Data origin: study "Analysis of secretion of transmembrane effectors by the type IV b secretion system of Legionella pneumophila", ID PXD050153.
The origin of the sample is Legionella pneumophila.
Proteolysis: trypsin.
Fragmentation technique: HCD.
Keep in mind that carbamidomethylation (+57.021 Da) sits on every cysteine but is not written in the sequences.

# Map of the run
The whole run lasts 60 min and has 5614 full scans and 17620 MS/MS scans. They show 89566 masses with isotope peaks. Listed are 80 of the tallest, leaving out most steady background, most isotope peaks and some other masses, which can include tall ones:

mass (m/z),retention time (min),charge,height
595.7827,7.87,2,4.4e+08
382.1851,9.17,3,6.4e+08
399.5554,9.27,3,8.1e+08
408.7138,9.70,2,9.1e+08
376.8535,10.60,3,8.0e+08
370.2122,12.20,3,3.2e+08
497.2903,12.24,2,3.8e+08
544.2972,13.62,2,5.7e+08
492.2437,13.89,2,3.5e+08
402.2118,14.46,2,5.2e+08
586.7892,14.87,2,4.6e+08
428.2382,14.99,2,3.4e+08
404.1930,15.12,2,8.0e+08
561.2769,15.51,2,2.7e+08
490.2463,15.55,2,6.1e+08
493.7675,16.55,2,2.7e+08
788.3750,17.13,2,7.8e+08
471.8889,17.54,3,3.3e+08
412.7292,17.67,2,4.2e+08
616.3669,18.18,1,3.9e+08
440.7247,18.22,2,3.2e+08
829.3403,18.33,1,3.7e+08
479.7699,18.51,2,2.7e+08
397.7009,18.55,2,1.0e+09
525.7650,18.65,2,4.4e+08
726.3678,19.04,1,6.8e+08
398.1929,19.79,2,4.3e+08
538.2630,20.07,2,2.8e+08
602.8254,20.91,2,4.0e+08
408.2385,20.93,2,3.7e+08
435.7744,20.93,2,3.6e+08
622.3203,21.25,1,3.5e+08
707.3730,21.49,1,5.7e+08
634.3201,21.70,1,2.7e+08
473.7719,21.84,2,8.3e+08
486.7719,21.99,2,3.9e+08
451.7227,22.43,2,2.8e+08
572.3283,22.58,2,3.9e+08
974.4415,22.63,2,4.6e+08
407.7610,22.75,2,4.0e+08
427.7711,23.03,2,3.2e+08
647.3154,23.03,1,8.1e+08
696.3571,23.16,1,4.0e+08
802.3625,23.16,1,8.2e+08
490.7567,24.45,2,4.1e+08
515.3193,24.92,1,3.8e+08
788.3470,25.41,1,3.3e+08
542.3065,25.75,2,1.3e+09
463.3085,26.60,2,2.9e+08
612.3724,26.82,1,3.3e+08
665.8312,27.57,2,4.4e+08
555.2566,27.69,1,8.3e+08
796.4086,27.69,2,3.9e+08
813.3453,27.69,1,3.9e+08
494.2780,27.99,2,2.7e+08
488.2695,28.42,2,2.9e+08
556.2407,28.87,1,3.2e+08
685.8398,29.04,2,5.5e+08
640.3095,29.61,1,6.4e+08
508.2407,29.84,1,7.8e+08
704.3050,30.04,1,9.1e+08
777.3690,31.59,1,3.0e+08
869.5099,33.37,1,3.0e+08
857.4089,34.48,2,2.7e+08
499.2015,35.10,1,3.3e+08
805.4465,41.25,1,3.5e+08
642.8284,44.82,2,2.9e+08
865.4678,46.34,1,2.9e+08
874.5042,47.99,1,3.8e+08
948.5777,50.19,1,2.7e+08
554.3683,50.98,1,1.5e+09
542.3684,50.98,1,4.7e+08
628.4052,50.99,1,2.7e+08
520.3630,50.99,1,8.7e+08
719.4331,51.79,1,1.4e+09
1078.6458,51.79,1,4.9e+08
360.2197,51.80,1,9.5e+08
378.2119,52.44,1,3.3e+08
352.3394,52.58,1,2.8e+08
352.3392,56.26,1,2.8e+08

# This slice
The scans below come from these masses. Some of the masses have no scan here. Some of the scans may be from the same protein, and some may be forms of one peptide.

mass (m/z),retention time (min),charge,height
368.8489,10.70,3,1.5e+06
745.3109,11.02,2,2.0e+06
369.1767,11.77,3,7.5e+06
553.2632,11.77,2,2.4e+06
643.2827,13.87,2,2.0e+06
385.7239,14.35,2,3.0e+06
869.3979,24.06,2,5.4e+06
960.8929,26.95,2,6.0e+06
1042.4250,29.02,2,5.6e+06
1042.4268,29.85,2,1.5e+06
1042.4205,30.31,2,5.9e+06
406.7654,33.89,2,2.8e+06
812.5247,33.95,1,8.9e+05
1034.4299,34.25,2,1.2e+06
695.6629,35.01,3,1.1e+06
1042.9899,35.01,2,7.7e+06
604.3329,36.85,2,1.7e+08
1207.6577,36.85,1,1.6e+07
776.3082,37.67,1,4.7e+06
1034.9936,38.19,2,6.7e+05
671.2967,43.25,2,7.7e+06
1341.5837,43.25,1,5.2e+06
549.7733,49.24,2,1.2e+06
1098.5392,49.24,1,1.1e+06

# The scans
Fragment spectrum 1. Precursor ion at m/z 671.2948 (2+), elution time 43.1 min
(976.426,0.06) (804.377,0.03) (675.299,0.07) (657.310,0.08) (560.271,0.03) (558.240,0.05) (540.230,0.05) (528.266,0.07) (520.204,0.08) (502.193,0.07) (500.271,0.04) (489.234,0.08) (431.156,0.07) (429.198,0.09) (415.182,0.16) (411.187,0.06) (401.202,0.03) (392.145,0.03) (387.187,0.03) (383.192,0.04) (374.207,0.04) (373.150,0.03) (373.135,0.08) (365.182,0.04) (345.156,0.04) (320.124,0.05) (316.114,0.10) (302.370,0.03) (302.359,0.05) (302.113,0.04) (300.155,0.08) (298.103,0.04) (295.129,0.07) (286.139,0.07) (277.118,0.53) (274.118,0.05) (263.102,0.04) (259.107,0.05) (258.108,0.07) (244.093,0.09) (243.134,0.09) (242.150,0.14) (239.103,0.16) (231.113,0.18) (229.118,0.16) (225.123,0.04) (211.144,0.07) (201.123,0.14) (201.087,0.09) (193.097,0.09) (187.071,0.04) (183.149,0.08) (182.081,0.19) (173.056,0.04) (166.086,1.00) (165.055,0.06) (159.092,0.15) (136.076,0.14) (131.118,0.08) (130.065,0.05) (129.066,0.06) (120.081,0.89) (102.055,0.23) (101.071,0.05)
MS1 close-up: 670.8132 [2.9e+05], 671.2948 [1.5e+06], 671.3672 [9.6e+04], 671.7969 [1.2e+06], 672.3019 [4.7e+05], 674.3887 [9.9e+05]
Match: VEGEIEFDGAEF (0.99)
Source protein: DUF945 domain-containing protein (JBJ86_08235, A0AAN5T1A0)
Peak assignments: 101.071: internal GA-CO | 102.055: imm(E) | 120.081: imm(F) | 129.066: internal GA | 166.086: y1+ | 173.056: internal DG | 187.071: internal EG | 201.087: internal AE | 201.123: a2+ | 225.123: internal EI-H2O | 229.118: b2+ | 243.134: internal EI | 244.093: internal DGA | 258.108: internal GAE | 263.102: internal FD | 277.118: y2-H2O+ | 286.139: b3+ | 295.129: y2+ | 298.103: internal EGE-H2O | 300.155: internal GEI | 316.114: internal EGE | 320.124: internal FDG | 373.135: internal DGAE | 387.187: a4+ | 392.145: internal EFD | 415.182: b4+ | 429.198: internal EGEI | 500.271: a5+ | 520.204: y5-H2O+ | 528.266: b5+ | 657.310: b6+ | 804.377: b7+ | 976.426: b9+

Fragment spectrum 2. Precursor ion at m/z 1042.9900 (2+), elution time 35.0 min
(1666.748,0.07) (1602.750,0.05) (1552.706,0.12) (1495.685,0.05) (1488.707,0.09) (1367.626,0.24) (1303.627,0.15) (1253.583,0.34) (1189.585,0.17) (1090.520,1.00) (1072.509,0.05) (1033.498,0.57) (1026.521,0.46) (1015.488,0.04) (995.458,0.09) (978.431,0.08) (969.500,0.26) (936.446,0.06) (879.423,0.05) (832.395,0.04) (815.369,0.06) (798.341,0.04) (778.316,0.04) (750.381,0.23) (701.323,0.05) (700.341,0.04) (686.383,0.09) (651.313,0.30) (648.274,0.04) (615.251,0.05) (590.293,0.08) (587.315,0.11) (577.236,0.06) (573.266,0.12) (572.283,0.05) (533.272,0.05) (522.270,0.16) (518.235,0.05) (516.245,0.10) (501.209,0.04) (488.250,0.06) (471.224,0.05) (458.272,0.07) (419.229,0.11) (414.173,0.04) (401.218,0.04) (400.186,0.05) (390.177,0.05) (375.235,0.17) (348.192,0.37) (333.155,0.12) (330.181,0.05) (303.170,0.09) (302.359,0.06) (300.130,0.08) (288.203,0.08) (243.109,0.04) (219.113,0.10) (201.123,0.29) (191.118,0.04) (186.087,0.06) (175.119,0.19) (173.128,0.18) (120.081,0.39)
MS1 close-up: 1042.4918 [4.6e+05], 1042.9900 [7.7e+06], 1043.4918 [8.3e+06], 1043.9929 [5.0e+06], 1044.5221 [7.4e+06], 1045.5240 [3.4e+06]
Match: SLFANGQNYGPGEVEM[+15.9949]SLR (0.99)
Source protein: DUF945 domain-containing protein (JBJ86_08235, A0AAN5T1A0)
Peak assignments: 120.081: imm(F) | 173.128: a2+ | 175.119: y1+ | 186.087: internal AN | 191.118: internal FA-CO | 201.123: b2+ | 219.113: internal FA | 243.109: internal QN | 288.203: y2+ | 300.130: internal NGQ | 330.181: b3-H2O+ | 333.155: internal FAN | 348.192: b3+ | 375.235: y3+ | 390.177: internal FANG | 401.218: b4-H2O+ | 414.173: internal NGQN | 419.229: b4+ | 458.272: y4-CH4SO+ | 516.245: b5-NH3+ | 522.270: y4+ | 533.272: b5+ | 572.283: b6-H2O+ | 573.266: b6-NH3+ | 587.315: y5-CH4SO+ | 590.293: b6+ | 651.313: y5+ | 686.383: y6-CH4SO+ | 700.341: b7-H2O+ | 701.323: b7-NH3+ | 750.381: y6+ | 815.369: b8-NH3+ | 832.395: b8+ | 879.423: y7+ | 936.446: y8+ | 969.500: y9-CH4SO+ | 978.431: b9-NH3+ | 995.458: b9+ | 1015.488: y9-H2O+ | 1026.521: y10-CH4SO+ | 1033.498: y9+ | 1072.509: y10-H2O+ | 1090.520: y10+ | 1189.585: y11-CH4SO+ | 1253.583: y11+ | 1303.627: y12-CH4SO+ | 1367.626: y12+ | 1488.707: y14-CH4SO+ | 1495.685: y13+ | 1552.706: y14+ | 1602.750: y15-CH4SO+ | 1666.748: y15+

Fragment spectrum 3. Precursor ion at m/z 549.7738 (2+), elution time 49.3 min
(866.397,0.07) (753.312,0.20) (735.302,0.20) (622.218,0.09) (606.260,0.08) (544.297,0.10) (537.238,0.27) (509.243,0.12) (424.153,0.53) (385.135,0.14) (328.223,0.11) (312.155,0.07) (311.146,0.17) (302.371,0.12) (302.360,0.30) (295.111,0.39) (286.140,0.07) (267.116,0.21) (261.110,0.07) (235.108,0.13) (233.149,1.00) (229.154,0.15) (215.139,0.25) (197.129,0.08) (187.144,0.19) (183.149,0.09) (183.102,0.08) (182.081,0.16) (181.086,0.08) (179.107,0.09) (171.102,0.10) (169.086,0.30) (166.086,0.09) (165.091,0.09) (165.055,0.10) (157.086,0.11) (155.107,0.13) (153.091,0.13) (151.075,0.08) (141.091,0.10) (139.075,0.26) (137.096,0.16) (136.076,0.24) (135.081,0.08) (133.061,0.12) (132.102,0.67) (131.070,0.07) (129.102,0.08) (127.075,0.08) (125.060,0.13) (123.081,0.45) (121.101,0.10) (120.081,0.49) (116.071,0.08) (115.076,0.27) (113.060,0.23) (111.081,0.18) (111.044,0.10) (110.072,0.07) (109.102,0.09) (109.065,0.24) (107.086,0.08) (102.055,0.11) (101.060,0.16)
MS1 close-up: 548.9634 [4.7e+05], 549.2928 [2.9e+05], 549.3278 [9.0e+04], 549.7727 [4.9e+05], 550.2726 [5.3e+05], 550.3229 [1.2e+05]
Match: M[+15.9949]FEISELTL (0.99)
Source protein: DUF945 domain-containing protein (JBJ86_08235, A0AAN5T1A0)
Peak assignments: 102.055: imm(E) | 120.081: imm(F) | 132.102: y1+ | 215.139: y2-H2O+ | 233.149: y2+ | 267.116: a2+ | 295.111: b2+ | 328.223: y3-H2O+ | 424.153: b3+ | 509.243: a4+ | 537.238: b4+ | 544.297: y5-H2O+ | 606.260: b5-H2O+ | 735.302: b6-H2O+ | 753.312: b6+ | 866.397: b7+

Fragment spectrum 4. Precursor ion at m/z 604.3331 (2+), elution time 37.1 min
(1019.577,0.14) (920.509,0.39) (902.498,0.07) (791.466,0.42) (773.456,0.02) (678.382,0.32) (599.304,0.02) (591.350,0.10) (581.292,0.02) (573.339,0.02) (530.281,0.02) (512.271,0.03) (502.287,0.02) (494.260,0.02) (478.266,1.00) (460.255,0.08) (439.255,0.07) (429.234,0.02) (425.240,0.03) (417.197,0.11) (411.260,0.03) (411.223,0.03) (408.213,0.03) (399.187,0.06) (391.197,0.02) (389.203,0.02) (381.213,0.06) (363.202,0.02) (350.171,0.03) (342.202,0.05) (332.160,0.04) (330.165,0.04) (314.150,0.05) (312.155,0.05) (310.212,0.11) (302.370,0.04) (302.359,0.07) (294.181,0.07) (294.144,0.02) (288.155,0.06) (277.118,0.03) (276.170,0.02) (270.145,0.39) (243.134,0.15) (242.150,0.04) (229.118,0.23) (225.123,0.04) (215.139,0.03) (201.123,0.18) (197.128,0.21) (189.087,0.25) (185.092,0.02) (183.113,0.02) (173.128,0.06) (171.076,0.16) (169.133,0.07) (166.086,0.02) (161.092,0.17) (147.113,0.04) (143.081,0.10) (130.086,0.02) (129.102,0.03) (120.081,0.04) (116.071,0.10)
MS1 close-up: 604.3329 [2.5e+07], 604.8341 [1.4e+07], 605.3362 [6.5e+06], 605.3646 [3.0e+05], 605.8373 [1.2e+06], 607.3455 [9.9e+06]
Match: STVELSIPSFK (0.99)
Source protein: DUF945 domain-containing protein (JBJ86_08235, A0AAN5T1A0)
Peak assignments: 120.081: imm(F) | 129.102: y1-H2O+ | 130.086: y1-NH3+ | 147.113: y1+ | 161.092: a2+ | 171.076: b2-H2O+ | 173.128: internal TV-CO | 183.113: internal TV-H2O | 185.092: internal PS | 189.087: b2+ | 201.123: internal TV | 215.139: internal EL-CO | 225.123: internal EL-H2O | 229.118: internal VE | 243.134: internal EL | 270.145: b3-H2O+ | 276.170: y2-H2O+ | 288.155: b3+ | 294.181: y2+ | 312.155: internal TVE-H2O | 314.150: internal PSF-H2O | 330.165: internal TVE | 332.160: internal PSF | 342.202: internal VEL | 363.202: y3-H2O+ | 381.213: y3+ | 389.203: a4+ | 399.187: b4-H2O+ | 411.260: internal LSIP | 417.197: b4+ | 429.234: internal VELS | 460.255: y4-H2O+ | 478.266: y4+ | 502.287: a5+ | 512.271: b5-H2O+ | 530.281: b5+ | 573.339: y5-H2O+ | 591.350: y5+ | 599.304: b6-H2O+ | 678.382: y6+ | 773.456: y7-H2O+ | 791.466: y7+ | 902.498: y8-H2O+ | 920.509: y8+ | 1019.577: y9+

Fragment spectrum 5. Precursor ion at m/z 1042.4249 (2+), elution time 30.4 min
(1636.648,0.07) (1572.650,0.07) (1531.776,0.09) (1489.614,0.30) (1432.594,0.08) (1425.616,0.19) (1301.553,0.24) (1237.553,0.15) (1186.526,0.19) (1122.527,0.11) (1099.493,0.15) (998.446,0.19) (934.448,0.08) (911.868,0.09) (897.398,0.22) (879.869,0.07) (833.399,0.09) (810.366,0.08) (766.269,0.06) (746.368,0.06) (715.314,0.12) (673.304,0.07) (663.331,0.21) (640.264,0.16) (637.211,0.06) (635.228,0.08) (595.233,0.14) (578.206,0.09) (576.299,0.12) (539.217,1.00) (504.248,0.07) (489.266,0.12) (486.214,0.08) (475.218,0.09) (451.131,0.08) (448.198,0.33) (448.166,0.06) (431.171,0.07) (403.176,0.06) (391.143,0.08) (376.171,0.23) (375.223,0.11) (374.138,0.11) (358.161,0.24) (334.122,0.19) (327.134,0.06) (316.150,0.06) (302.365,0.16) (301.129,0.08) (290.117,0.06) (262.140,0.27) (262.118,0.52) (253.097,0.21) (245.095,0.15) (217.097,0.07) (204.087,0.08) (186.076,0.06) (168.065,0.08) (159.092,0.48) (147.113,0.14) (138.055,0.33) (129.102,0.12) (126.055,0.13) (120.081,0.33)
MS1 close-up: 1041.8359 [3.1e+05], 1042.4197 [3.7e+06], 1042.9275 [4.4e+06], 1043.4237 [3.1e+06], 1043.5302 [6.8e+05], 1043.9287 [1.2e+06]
Match: FNWM[+15.9949]GMDSTTSM[+15.9949]SSNLDK (0.99)
Source protein: DUF945 domain-containing protein (JBJ86_08235, A0AAN5T1A0)
Peak assignments: 120.081: imm(F) | 129.102: y1-H2O+ | 147.113: y1+ | 159.092: imm(W) | 245.095: b2-NH3+ | 262.118: b2+ | 262.140: y2+ | 301.129: internal NW | 334.122: internal WM[+15.9949] | 375.223: y3+ | 391.143: internal WM[+15.9949]G | 431.171: b3-NH3+ | 448.166: internal NWM[+15.9949] | 448.198: b3+ | 451.131: internal M[+15.9949]GMD | 489.266: y4+ | 576.299: y5+ | 578.206: b4-NH3+ | 595.233: b4+ | 635.228: b5-NH3+ | 663.331: y6+ | 746.368: y7-CH4SO+ | 766.269: b6-NH3+ | 810.366: y7+ | 833.399: y8-CH4SO+ | 879.869: y16-CH4SO++ | 897.398: y8+ | 911.868: y16++ | 934.448: y9-CH4SO+ | 998.446: y9+ | 1099.493: y10+ | 1122.527: y11-CH4SO+ | 1186.526: y11+ | 1237.553: y12-CH4SO+ | 1301.553: y12+ | 1425.616: y14-CH4SO+ | 1432.594: y13+ | 1489.614: y14+ | 1572.650: y15-CH4SO+ | 1636.648: y15+

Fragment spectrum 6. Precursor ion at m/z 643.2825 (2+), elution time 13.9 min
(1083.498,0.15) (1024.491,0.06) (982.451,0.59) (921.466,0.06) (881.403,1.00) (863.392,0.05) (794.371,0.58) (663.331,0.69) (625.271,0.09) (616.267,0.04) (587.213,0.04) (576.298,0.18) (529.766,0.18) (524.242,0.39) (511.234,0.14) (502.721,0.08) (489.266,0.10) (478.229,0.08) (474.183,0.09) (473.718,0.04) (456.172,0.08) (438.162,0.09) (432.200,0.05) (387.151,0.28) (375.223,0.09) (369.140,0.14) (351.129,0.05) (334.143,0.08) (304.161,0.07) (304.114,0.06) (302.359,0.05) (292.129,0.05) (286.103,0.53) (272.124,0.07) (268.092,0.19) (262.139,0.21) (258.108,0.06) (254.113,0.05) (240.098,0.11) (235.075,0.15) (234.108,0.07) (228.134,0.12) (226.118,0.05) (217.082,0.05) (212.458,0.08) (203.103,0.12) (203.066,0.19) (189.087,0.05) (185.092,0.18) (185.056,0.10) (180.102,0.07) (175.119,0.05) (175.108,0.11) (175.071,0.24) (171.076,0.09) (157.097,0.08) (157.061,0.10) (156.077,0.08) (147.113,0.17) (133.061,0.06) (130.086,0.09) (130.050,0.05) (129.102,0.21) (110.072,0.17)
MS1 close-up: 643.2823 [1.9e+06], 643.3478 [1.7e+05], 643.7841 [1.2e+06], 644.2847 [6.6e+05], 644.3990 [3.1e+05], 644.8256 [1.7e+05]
Compared with scan 5, the neutral mass is about 798.28 Da lighter. Shared peaks include scan 5's y1+, y2+, y3+, y4+, y5+ and y6+.
Match: DSTTSMSSNLDK (0.99)
Source protein: DUF945 domain-containing protein (JBJ86_08235, A0AAN5T1A0)
Peak assignments: 129.102: y1-H2O+ | 130.086: y1-NH3+ | 147.113: y1+ | 171.076: internal ST-H2O | 175.071: a2+ | 175.108: internal TT-CO | 185.056: b2-H2O+ | 185.092: internal TT-H2O | 189.087: internal ST | 203.066: b2+ | 203.103: internal TT | 228.134: internal NL | 262.139: y2+ | 286.103: b3-H2O+ | 304.114: b3+ | 375.223: y3+ | 387.151: b4-H2O+ | 432.200: y8-H2O++ | 474.183: b5-H2O+ | 489.266: y4+ | 576.298: y5+ | 663.331: y6+ | 794.371: y7+ | 863.392: y8-H2O+ | 881.403: y8+ | 982.451: y9+ | 1083.498: y10+

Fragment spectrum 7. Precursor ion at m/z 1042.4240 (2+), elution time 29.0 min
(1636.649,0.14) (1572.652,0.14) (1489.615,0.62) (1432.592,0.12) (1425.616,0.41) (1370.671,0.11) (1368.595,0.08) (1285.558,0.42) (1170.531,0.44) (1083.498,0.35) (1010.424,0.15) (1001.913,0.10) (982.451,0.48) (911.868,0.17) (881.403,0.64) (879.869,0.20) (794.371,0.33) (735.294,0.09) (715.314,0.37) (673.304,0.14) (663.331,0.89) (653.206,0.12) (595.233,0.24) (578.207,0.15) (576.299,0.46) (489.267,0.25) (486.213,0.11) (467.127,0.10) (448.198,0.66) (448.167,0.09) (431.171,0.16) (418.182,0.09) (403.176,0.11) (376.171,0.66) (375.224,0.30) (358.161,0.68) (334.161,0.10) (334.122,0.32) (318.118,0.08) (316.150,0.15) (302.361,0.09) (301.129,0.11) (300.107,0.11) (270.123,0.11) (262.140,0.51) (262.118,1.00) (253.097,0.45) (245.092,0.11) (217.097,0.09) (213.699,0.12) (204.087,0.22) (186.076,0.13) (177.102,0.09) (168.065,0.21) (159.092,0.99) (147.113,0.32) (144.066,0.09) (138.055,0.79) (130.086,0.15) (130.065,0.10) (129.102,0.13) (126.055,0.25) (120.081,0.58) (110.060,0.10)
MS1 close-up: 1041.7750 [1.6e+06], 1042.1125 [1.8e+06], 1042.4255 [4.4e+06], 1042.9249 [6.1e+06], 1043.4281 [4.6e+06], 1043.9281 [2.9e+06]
Same precursor as scan 5. A modification may sit on another residue here, which would move the fragments between the two sites. Shared peaks include scan 5's y3+, y4+, y5+, y6+, y13+, y14+, y15+ and y16++.
Match: FNWM[+15.9949]GM[+15.9949]DSTTSMSSNLDK (0.99)
Source protein: DUF945 domain-containing protein (JBJ86_08235, A0AAN5T1A0)
Peak assignments: 120.081: imm(F) | 129.102: y1-H2O+ | 130.086: y1-NH3+ | 147.113: y1+ | 159.092: imm(W) | 245.092: b2-NH3+ | 262.118: b2+ | 262.140: y2+ | 301.129: internal NW | 334.122: internal WM[+15.9949] | 375.224: y3+ | 431.171: b3-NH3+ | 448.167: internal NWM[+15.9949] | 448.198: b3+ | 467.127: internal M[+15.9949]GM[+15.9949]D | 489.267: y4+ | 576.299: y5+ | 578.207: b4-NH3+ | 595.233: b4+ | 663.331: y6+ | 735.294: b6-CH4SO+ | 794.371: y7+ | 879.869: y16-CH4SO++ | 881.403: y8+ | 911.868: y16++ | 982.451: y9+ | 1010.424: prec-CH4SO++ | 1083.498: y10+ | 1170.531: y11+ | 1285.558: y12+ | 1368.595: y13-CH4SO+ | 1425.616: y14-CH4SO+ | 1432.592: y13+ | 1489.615: y14+ | 1572.652: y15-CH4SO+ | 1636.649: y15+

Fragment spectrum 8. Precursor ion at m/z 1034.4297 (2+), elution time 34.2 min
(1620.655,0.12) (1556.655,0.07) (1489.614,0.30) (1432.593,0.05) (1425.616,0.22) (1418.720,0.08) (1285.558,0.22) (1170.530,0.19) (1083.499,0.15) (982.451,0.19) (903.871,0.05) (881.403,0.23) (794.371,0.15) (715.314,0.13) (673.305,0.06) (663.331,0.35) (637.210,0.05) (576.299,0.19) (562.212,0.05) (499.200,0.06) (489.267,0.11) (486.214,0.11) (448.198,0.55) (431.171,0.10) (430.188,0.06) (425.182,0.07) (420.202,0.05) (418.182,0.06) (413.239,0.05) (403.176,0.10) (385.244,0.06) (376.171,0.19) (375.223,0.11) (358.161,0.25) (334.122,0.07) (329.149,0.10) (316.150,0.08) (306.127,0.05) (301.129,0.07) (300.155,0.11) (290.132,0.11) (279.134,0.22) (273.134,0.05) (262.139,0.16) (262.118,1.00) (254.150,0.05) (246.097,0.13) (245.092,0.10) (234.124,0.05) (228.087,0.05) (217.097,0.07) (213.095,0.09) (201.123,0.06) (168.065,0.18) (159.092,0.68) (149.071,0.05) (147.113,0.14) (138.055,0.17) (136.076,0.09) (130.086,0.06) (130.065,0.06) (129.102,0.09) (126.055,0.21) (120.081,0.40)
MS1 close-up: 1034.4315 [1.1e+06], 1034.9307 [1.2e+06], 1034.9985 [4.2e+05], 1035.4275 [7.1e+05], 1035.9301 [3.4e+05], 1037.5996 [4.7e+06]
Relative to scan 7, the neutral mass is about 15.99 Da lighter. Shared peaks include that scan's y7+, y8+, y9+, y10+, y11+, y12+, y13+ and y14+. Shifted by that mass, divided by the ion's charge: that scan's y15+ to 1620.655, y16++ to 903.871.
Match: FNWMGM[+15.9949]DSTTSMSSNLDK (0.99)
Source protein: DUF945 domain-containing protein (JBJ86_08235, A0AAN5T1A0)
Peak assignments: 120.081: imm(F) | 129.102: y1-H2O+ | 130.086: y1-NH3+ | 147.113: y1+ | 159.092: imm(W) | 234.124: a2+ | 245.092: b2-NH3+ | 262.118: b2+ | 262.139: y2+ | 273.134: internal NW-CO | 301.129: internal NW | 375.223: y3+ | 420.202: a3+ | 430.188: b3-H2O+ | 431.171: b3-NH3+ | 448.198: b3+ | 489.267: y4+ | 562.212: b4-NH3+ | 576.299: y5+ | 663.331: y6+ | 794.371: y7+ | 881.403: y8+ | 903.871: y16++ | 982.451: y9+ | 1083.499: y10+ | 1170.530: y11+ | 1285.558: y12+ | 1425.616: y14-CH4SO+ | 1432.593: y13+ | 1489.614: y14+ | 1556.655: y15-CH4SO+ | 1620.655: y15+

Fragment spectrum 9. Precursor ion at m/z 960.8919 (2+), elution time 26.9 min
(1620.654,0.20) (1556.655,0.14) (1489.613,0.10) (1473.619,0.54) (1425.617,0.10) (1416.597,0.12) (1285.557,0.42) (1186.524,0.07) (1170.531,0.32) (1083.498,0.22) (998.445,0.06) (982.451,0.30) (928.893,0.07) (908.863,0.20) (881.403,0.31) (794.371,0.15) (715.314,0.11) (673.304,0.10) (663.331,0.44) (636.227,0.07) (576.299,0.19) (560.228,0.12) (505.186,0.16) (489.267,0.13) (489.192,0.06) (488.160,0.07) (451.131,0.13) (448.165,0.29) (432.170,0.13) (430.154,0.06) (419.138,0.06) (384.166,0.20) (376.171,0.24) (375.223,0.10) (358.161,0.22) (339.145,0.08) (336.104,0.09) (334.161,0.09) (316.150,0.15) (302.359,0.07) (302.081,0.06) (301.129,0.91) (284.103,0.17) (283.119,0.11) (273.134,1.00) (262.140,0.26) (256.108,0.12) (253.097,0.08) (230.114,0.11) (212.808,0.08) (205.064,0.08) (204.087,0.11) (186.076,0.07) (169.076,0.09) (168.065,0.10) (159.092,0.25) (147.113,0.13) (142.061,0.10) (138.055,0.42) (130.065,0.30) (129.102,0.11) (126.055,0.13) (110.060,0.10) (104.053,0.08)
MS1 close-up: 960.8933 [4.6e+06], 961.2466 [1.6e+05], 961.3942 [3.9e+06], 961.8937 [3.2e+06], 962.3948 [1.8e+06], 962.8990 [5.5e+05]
Relative to scan 8, the neutral mass is about 147.08 Da lighter. The peaks in common include that scan's y6+, y7+, y8+, y9+, y10+, y11+, y12+ and y15+. Shifted by that mass: scan 8's b3+ to 301.129 (b2+ here).
Match: NWM[+15.9949]GMDSTTSMSSNLDK (0.99)
Source protein: DUF945 domain-containing protein (JBJ86_08235, A0AAN5T1A0)
Peak assignments: 104.053: imm(M) | 129.102: y1-H2O+ | 147.113: y1+ | 159.092: imm(W) | 205.064: internal M[+15.9949]G | 262.140: y2+ | 273.134: a2+ | 283.119: b2-H2O+ | 284.103: b2-NH3+ | 301.129: b2+ | 336.104: internal M[+15.9949]GM | 375.223: y3+ | 384.166: b3-CH4SO+ | 430.154: b3-H2O+ | 448.165: b3+ | 451.131: internal M[+15.9949]GMD | 488.160: b4-NH3+ | 489.267: y4+ | 505.186: b4+ | 576.299: y5+ | 636.227: b5+ | 663.331: y6+ | 794.371: y7+ | 881.403: y8+ | 928.893: prec-CH4SO++ | 982.451: y9+ | 1083.498: y10+ | 1170.531: y11+ | 1285.557: y12+ | 1416.597: y13+ | 1473.619: y14+ | 1556.655: y15-CH4SO+ | 1620.654: y15+

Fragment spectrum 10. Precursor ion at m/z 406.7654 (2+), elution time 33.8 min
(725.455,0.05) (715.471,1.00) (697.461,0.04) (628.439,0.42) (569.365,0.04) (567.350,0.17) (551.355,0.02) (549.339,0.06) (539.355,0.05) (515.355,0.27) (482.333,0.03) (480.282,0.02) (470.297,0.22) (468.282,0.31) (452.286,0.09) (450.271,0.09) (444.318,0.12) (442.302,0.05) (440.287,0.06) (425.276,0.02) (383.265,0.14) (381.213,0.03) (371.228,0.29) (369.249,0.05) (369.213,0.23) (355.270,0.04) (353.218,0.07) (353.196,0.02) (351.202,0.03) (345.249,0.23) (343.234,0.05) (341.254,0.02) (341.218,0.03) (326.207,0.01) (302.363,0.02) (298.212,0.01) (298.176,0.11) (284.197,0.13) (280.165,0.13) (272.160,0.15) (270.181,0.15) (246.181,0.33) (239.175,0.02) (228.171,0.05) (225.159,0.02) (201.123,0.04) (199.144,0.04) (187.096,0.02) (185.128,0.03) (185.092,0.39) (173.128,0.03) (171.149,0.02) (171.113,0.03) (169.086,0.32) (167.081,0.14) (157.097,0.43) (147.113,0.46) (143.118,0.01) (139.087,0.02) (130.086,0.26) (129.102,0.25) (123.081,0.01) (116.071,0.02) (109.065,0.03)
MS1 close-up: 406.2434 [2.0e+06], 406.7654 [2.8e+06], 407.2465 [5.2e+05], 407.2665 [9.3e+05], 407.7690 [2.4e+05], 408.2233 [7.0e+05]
Match: PSLAVVVK (0.99)
Source protein: DUF945 domain-containing protein (JBJ86_08235, A0AAN5T1A0)
Peak assignments: 129.102: y1-H2O+ | 130.086: y1-NH3+ | 143.118: internal AV-CO | 147.113: y1+ | 157.097: a2+ | 167.081: b2-H2O+ | 171.113: internal AV | 171.149: internal VV-CO | 173.128: internal SL-CO | 185.092: b2+ | 185.128: internal LA | 199.144: internal VV | 201.123: internal SL | 228.171: y2-H2O+ | 246.181: y2+ | 270.181: a3+ | 272.160: internal SLA | 280.165: b3-H2O+ | 284.197: internal LAV | 298.176: b3+ | 298.212: internal VVV | 341.218: a4+ | 345.249: y3+ | 351.202: b4-H2O+ | 369.213: b4+ | 369.249: internal AVVV | 371.228: internal SLAV | 383.265: internal LAVV | 440.287: a5+ | 444.318: y4+ | 450.271: b5-H2O+ | 468.282: b5+ | 515.355: y5+ | 539.355: a6+ | 549.339: b6-H2O+ | 567.350: b6+ | 628.439: y6+ | 697.461: y7-H2O+ | 715.471: y7+

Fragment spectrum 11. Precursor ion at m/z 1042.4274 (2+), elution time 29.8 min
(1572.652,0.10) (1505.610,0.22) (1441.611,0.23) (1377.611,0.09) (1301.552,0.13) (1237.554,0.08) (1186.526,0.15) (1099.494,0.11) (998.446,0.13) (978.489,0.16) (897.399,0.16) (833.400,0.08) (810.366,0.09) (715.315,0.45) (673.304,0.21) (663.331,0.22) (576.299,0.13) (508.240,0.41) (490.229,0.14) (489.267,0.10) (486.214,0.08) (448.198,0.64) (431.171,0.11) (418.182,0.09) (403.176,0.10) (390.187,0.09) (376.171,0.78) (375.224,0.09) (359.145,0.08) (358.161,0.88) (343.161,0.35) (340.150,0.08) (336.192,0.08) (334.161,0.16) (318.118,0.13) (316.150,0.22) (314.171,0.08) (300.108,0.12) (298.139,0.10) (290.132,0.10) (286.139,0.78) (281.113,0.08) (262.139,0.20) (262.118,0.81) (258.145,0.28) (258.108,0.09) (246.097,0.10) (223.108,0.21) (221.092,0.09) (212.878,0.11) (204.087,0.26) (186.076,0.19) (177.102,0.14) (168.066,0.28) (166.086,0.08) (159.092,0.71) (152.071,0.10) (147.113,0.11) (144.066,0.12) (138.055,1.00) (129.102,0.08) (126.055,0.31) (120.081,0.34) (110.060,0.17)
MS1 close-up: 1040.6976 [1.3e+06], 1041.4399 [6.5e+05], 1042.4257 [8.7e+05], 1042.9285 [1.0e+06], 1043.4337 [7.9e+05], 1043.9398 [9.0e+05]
The same precursor as scan 5. A modification may sit on another residue here, which would move the fragments between the two sites. Shared peaks include that scan's y5+, y6+, y7+, y8+, y9+, y10+, y11+ and y12+.
Match: FNWMGM[+15.9949]DSTTSM[+15.9949]SSNLDK (0.99)
Source protein: DUF945 domain-containing protein (JBJ86_08235, A0AAN5T1A0)
Peak assignments: 120.081: imm(F) | 129.102: y1-H2O+ | 147.113: y1+ | 159.092: imm(W) | 262.118: b2+ | 262.139: y2+ | 343.161: internal NLD | 375.224: y3+ | 431.171: b3-NH3+ | 448.198: b3+ | 489.267: y4+ | 576.299: y5+ | 663.331: y6+ | 810.366: y7+ | 833.400: y8-CH4SO+ | 897.399: y8+ | 998.446: y9+ | 1099.494: y10+ | 1186.526: y11+ | 1237.554: y12-CH4SO+ | 1301.552: y12+ | 1441.611: y14-CH4SO+ | 1505.610: y14+ | 1572.652: y15-CH4SO+

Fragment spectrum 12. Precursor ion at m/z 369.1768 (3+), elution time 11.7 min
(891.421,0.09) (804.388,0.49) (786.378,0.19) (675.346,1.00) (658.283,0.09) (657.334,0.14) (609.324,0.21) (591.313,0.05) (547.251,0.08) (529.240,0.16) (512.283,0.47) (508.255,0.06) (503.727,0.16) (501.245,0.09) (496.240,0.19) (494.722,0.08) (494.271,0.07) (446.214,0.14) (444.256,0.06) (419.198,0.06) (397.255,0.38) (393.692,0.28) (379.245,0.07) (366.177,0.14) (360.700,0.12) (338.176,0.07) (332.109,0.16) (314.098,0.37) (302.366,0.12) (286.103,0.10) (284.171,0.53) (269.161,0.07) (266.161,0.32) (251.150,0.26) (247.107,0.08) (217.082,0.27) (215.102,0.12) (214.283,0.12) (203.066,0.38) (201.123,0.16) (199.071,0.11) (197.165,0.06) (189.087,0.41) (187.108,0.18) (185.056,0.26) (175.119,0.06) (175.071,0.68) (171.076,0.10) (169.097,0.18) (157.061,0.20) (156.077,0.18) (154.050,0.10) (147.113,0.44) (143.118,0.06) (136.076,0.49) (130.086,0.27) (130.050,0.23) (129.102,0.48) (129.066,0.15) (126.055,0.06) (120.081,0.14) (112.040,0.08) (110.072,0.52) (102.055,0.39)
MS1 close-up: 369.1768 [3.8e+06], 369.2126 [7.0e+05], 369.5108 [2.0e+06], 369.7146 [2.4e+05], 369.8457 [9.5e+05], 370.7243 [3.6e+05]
Match: VN[+0.9840]SEYDLHK (0.99)
Source protein: DUF945 domain-containing protein (JBJ86_08235, A0AAN5T1A0)
Peak assignments: 102.055: imm(E) | 110.072: imm(H) | 129.102: y1-H2O+ | 130.086: y1-NH3+ | 136.076: imm(Y) | 147.113: y1+ | 175.071: internal N[+0.9840]S-CO | 185.056: internal N[+0.9840]S-H2O | 187.108: a2+ | 189.087: internal SE-CO | 199.071: internal SE-H2O | 203.066: internal N[+0.9840]S | 215.102: b2+ | 217.082: internal SE | 251.150: internal LH | 266.161: y2-H2O+ | 284.171: y2+ | 314.098: internal N[+0.9840]SE-H2O | 332.109: internal N[+0.9840]SE | 338.176: y5++ | 366.177: internal DLH | 379.245: y3-H2O+ | 393.692: y6-H2O++ | 397.255: y3+ | 446.214: y7++ | 494.271: y4-H2O+ | 494.722: y8-H2O++ | 503.727: y8++ | 512.283: y4+ | 529.240: internal YDLH | 657.334: y5-H2O+ | 675.346: y5+ | 786.378: y6-H2O+ | 804.388: y6+ | 891.421: y7+

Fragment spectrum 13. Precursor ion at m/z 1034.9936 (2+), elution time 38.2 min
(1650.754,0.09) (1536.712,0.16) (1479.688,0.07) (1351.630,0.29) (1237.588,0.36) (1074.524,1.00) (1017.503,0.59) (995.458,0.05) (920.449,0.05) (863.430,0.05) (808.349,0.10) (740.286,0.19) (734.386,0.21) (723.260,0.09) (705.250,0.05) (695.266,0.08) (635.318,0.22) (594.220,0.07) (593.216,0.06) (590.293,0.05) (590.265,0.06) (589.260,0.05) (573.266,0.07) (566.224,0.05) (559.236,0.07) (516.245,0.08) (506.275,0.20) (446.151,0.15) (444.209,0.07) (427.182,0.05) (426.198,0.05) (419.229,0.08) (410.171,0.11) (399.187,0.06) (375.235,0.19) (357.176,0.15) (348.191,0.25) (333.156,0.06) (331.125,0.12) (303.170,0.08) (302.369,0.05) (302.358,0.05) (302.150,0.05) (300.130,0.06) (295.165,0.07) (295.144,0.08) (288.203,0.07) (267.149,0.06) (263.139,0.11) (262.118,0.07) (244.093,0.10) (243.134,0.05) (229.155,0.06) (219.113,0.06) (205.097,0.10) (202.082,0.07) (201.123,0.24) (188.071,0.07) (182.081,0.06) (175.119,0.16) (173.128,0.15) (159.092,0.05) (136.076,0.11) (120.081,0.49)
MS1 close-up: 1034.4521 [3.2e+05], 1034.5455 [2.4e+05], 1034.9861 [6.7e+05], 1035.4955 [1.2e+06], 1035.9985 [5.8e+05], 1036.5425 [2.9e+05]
Against scan 2, the neutral mass is about 15.99 Da lighter. Recurring here: that scan's b2+, b3+, b4+, b6+, b9+, y1+, y2+ and y3+. Shifted by that mass: that scan's y4+ to 506.275, y5+ to 635.318, y6+ to 734.386, y7+ to 863.430, y8+ to 920.449.
Match: SLFANGQNYGPGEVEMSLR (0.99)
Source protein: DUF945 domain-containing protein (JBJ86_08235, A0AAN5T1A0)
Peak assignments: 120.081: imm(F) | 136.076: imm(Y) | 173.128: a2+ | 175.119: y1+ | 201.123: b2+ | 219.113: internal FA | 288.203: y2+ | 300.130: internal NGQ | 333.156: internal FAN | 348.191: b3+ | 375.235: y3+ | 419.229: b4+ | 506.275: y4+ | 516.245: b5-NH3+ | 573.266: b6-NH3+ | 590.293: b6+ | 635.318: y5+ | 734.386: y6+ | 863.430: y7+ | 920.449: y8+ | 995.458: b9+ | 1017.503: y9+ | 1074.524: y10+ | 1237.588: y11+ | 1351.630: y12+ | 1479.688: y13+ | 1536.712: y14+ | 1650.754: y15+

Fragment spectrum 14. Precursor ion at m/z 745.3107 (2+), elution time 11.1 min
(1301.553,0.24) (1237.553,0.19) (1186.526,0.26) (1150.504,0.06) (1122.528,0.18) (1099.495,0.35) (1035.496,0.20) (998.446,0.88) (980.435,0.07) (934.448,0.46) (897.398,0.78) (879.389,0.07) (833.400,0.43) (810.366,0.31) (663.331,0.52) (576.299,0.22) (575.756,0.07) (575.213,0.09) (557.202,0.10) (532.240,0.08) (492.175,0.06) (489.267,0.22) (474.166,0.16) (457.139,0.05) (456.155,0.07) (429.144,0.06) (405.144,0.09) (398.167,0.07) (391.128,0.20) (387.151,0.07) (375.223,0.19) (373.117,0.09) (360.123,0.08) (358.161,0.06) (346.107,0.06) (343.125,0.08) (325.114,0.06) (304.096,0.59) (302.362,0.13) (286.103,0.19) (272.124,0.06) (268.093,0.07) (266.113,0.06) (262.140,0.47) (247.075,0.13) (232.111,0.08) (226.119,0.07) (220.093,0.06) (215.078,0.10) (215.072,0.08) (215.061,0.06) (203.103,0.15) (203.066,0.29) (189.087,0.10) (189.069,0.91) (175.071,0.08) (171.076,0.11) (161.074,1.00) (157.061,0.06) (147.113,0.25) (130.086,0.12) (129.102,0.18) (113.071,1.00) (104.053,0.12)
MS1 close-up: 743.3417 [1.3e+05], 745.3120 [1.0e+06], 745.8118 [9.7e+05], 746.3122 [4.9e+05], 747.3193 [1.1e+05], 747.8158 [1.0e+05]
Relative to scan 9, this peptide measures about 431.16 Da lighter. Shared peaks include that scan's y1+, y2+, y3+, y4+, y5+ and y6+.
Match: GMDSTTSM[+15.9949]SSNLDK (0.99)
Source protein: DUF945 domain-containing protein (JBJ86_08235, A0AAN5T1A0)
Peak assignments: 104.053: imm(M) | 129.102: y1-H2O+ | 130.086: y1-NH3+ | 147.113: y1+ | 157.061: internal SS-H2O | 161.074: a2+ | 171.076: internal ST-H2O | 175.071: internal SS | 189.069: b2+ | 189.087: internal ST | 203.066: internal DS | 203.103: internal TT | 247.075: internal MD | 262.140: y2+ | 304.096: b3+ | 373.117: b4-H2O+ | 375.223: y3+ | 391.128: b4+ | 474.166: b5-H2O+ | 489.267: y4+ | 492.175: b5+ | 575.213: b6-H2O+ | 576.299: y5+ | 663.331: y6+ | 810.366: y7+ | 833.400: y8-CH4SO+ | 879.389: y8-H2O+ | 897.398: y8+ | 934.448: y9-CH4SO+ | 980.435: y9-H2O+ | 998.446: y9+ | 1035.496: y10-CH4SO+ | 1099.495: y10+ | 1122.528: y11-CH4SO+ | 1186.526: y11+ | 1237.553: y12-CH4SO+ | 1301.553: y12+

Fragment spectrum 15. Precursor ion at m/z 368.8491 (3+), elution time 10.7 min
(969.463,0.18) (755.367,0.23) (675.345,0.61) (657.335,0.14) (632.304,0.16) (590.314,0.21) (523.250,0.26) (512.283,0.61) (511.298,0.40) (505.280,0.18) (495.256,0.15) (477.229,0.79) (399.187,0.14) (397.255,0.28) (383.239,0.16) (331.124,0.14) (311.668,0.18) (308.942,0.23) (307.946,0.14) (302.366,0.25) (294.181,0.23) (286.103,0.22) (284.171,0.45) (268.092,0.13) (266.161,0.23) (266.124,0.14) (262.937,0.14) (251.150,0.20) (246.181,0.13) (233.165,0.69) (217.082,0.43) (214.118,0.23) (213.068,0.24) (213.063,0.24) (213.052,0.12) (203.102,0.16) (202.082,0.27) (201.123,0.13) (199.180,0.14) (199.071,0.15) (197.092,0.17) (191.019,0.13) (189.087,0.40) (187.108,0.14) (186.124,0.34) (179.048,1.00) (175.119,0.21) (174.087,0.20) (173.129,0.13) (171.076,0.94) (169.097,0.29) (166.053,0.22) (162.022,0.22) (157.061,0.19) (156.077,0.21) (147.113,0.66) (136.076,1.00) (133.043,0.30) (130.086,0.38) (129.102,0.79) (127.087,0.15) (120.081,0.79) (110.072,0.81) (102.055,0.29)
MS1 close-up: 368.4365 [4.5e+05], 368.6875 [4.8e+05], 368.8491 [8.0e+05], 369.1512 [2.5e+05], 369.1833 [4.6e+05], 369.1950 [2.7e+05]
Against scan 12, the neutral mass is about 0.98 Da lighter. The peaks in common include that scan's y1+, y2+, y3+, y4+ and y5+. Shifted by that mass: scan 12's b2+ to 214.118.
Match: VNSEYDLHK (0.99)
Source protein: DUF945 domain-containing protein (JBJ86_08235, A0AAN5T1A0)
Peak assignments: 102.055: imm(E) | 110.072: imm(H) | 129.102: y1-H2O+ | 130.086: y1-NH3+ | 136.076: imm(Y) | 147.113: y1+ | 186.124: a2+ | 197.092: b2-NH3+ | 214.118: b2+ | 266.161: y2-H2O+ | 284.171: y2+ | 331.124: internal NSE | 397.255: y3+ | 495.256: y4-NH3+ | 512.283: y4+ | 657.335: y5-H2O+ | 675.345: y5+

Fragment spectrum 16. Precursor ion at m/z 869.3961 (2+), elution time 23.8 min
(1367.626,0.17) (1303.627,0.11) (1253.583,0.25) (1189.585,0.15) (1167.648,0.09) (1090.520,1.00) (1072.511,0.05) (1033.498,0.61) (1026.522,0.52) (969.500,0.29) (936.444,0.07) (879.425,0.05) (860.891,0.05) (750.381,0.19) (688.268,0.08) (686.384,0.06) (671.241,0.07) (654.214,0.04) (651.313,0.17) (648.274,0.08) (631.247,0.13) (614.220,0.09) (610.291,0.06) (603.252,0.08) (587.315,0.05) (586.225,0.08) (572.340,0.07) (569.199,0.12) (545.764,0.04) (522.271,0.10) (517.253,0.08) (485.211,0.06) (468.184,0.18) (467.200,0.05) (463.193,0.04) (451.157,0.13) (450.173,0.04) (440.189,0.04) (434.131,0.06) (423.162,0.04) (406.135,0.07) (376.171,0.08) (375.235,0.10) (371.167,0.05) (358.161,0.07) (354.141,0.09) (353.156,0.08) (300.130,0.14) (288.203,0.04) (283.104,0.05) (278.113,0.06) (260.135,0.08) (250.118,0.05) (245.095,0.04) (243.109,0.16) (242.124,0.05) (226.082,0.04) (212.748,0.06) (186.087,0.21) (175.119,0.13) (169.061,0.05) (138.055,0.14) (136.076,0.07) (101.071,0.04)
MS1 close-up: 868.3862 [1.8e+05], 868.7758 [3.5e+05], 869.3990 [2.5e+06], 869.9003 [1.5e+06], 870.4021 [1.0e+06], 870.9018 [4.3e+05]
Compared with scan 2, this peptide measures about 347.19 Da lighter. Shared peaks include scan 2's y5+, y6+, y7+, y8+, y9+, y10+, y11+ and y12+. Moved by the same mass: that scan's b5+ to 186.087 (b2+ here), b6+ to 243.109 (b3+ here), b8+ to 485.211 (b5+ here), b9+ to 648.274 (b6+ here).
Match: ANGQNYGPGEVEM[+15.9949]SLR (0.99)
Source protein: DUF945 domain-containing protein (JBJ86_08235, A0AAN5T1A0)
Peak assignments: 101.071: imm(Q) | 136.076: imm(Y) | 169.061: b2-NH3+ | 175.119: y1+ | 186.087: b2+ | 226.082: b3-NH3+ | 243.109: b3+ | 250.118: internal NY-CO | 278.113: internal NY | 288.203: y2+ | 300.130: internal NGQ | 353.156: b4-H2O+ | 354.141: b4-NH3+ | 358.161: internal EVE | 371.167: b4+ | 375.235: y3+ | 463.193: internal GQNY | 467.200: b5-H2O+ | 468.184: b5-NH3+ | 485.211: b5+ | 517.253: y9++ | 522.271: y4+ | 545.764: y10++ | 587.315: y5-CH4SO+ | 631.247: b6-NH3+ | 648.274: b6+ | 651.313: y5+ | 686.384: y6-CH4SO+ | 688.268: b7-NH3+ | 750.381: y6+ | 860.891: prec-NH3++ | 879.425: y7+ | 936.444: y8+ | 969.500: y9-CH4SO+ | 1026.522: y10-CH4SO+ | 1033.498: y9+ | 1072.511: y10-H2O+ | 1090.520: y10+ | 1189.585: y11-CH4SO+ | 1253.583: y11+ | 1303.627: y12-CH4SO+ | 1367.626: y12+

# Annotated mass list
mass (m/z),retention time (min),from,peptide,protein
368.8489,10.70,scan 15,VNSEYDLHK,DUF945 domain-containing protein (A0AAN5T1A0)
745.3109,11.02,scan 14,GMDSTTSM[+15.9949]SSNLDK,DUF945 domain-containing protein (A0AAN5T1A0)
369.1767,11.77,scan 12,VN[+0.9840]SEYDLHK,DUF945 domain-containing protein (A0AAN5T1A0)
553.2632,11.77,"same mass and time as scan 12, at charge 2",VN[+0.9840]SEYDLHK,DUF945 domain-containing protein (A0AAN5T1A0)
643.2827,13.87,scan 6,DSTTSMSSNLDK,DUF945 domain-containing protein (A0AAN5T1A0)
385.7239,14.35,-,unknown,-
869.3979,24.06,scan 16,ANGQNYGPGEVEM[+15.9949]SLR,DUF945 domain-containing protein (A0AAN5T1A0)
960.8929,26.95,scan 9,NWM[+15.9949]GMDSTTSMSSNLDK,DUF945 domain-containing protein (A0AAN5T1A0)
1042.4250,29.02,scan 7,FNWM[+15.9949]GM[+15.9949]DSTTSMSSNLDK,DUF945 domain-containing protein (A0AAN5T1A0)
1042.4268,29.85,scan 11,FNWMGM[+15.9949]DSTTSM[+15.9949]SSNLDK,DUF945 domain-containing protein (A0AAN5T1A0)
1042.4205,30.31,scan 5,FNWM[+15.9949]GMDSTTSM[+15.9949]SSNLDK,DUF945 domain-containing protein (A0AAN5T1A0)
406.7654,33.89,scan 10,PSLAVVVK,DUF945 domain-containing protein (A0AAN5T1A0)
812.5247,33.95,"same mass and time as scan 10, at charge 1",PSLAVVVK,DUF945 domain-containing protein (A0AAN5T1A0)
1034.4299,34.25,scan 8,FNWMGM[+15.9949]DSTTSMSSNLDK,DUF945 domain-containing protein (A0AAN5T1A0)
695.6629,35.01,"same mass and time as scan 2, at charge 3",SLFANGQNYGPGEVEM[+15.9949]SLR,DUF945 domain-containing protein (A0AAN5T1A0)
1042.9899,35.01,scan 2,SLFANGQNYGPGEVEM[+15.9949]SLR,DUF945 domain-containing protein (A0AAN5T1A0)
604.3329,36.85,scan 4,STVELSIPSFK,DUF945 domain-containing protein (A0AAN5T1A0)
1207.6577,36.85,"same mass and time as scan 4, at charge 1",STVELSIPSFK,DUF945 domain-containing protein (A0AAN5T1A0)
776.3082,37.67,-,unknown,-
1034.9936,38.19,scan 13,SLFANGQNYGPGEVEMSLR,DUF945 domain-containing protein (A0AAN5T1A0)
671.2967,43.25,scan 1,VEGEIEFDGAEF,DUF945 domain-containing protein (A0AAN5T1A0)
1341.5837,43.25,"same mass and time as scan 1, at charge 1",VEGEIEFDGAEF,DUF945 domain-containing protein (A0AAN5T1A0)
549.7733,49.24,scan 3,M[+15.9949]FEISELTL,DUF945 domain-containing protein (A0AAN5T1A0)
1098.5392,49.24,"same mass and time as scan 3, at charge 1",M[+15.9949]FEISELTL,DUF945 domain-containing protein (A0AAN5T1A0)

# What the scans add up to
- Scans 1, 2, 3, 4, 5, 6, 7, 8, 9, 10, 11, 12, 13, 14, 15 and 16: 11 peptides of DUF945 domain-containing protein (JBJ86_08235, A0AAN5T1A0). These scans cover residues 162-172, 182-211, 223-231, 246-253, 257-265 and 286-304 of its 494 residues.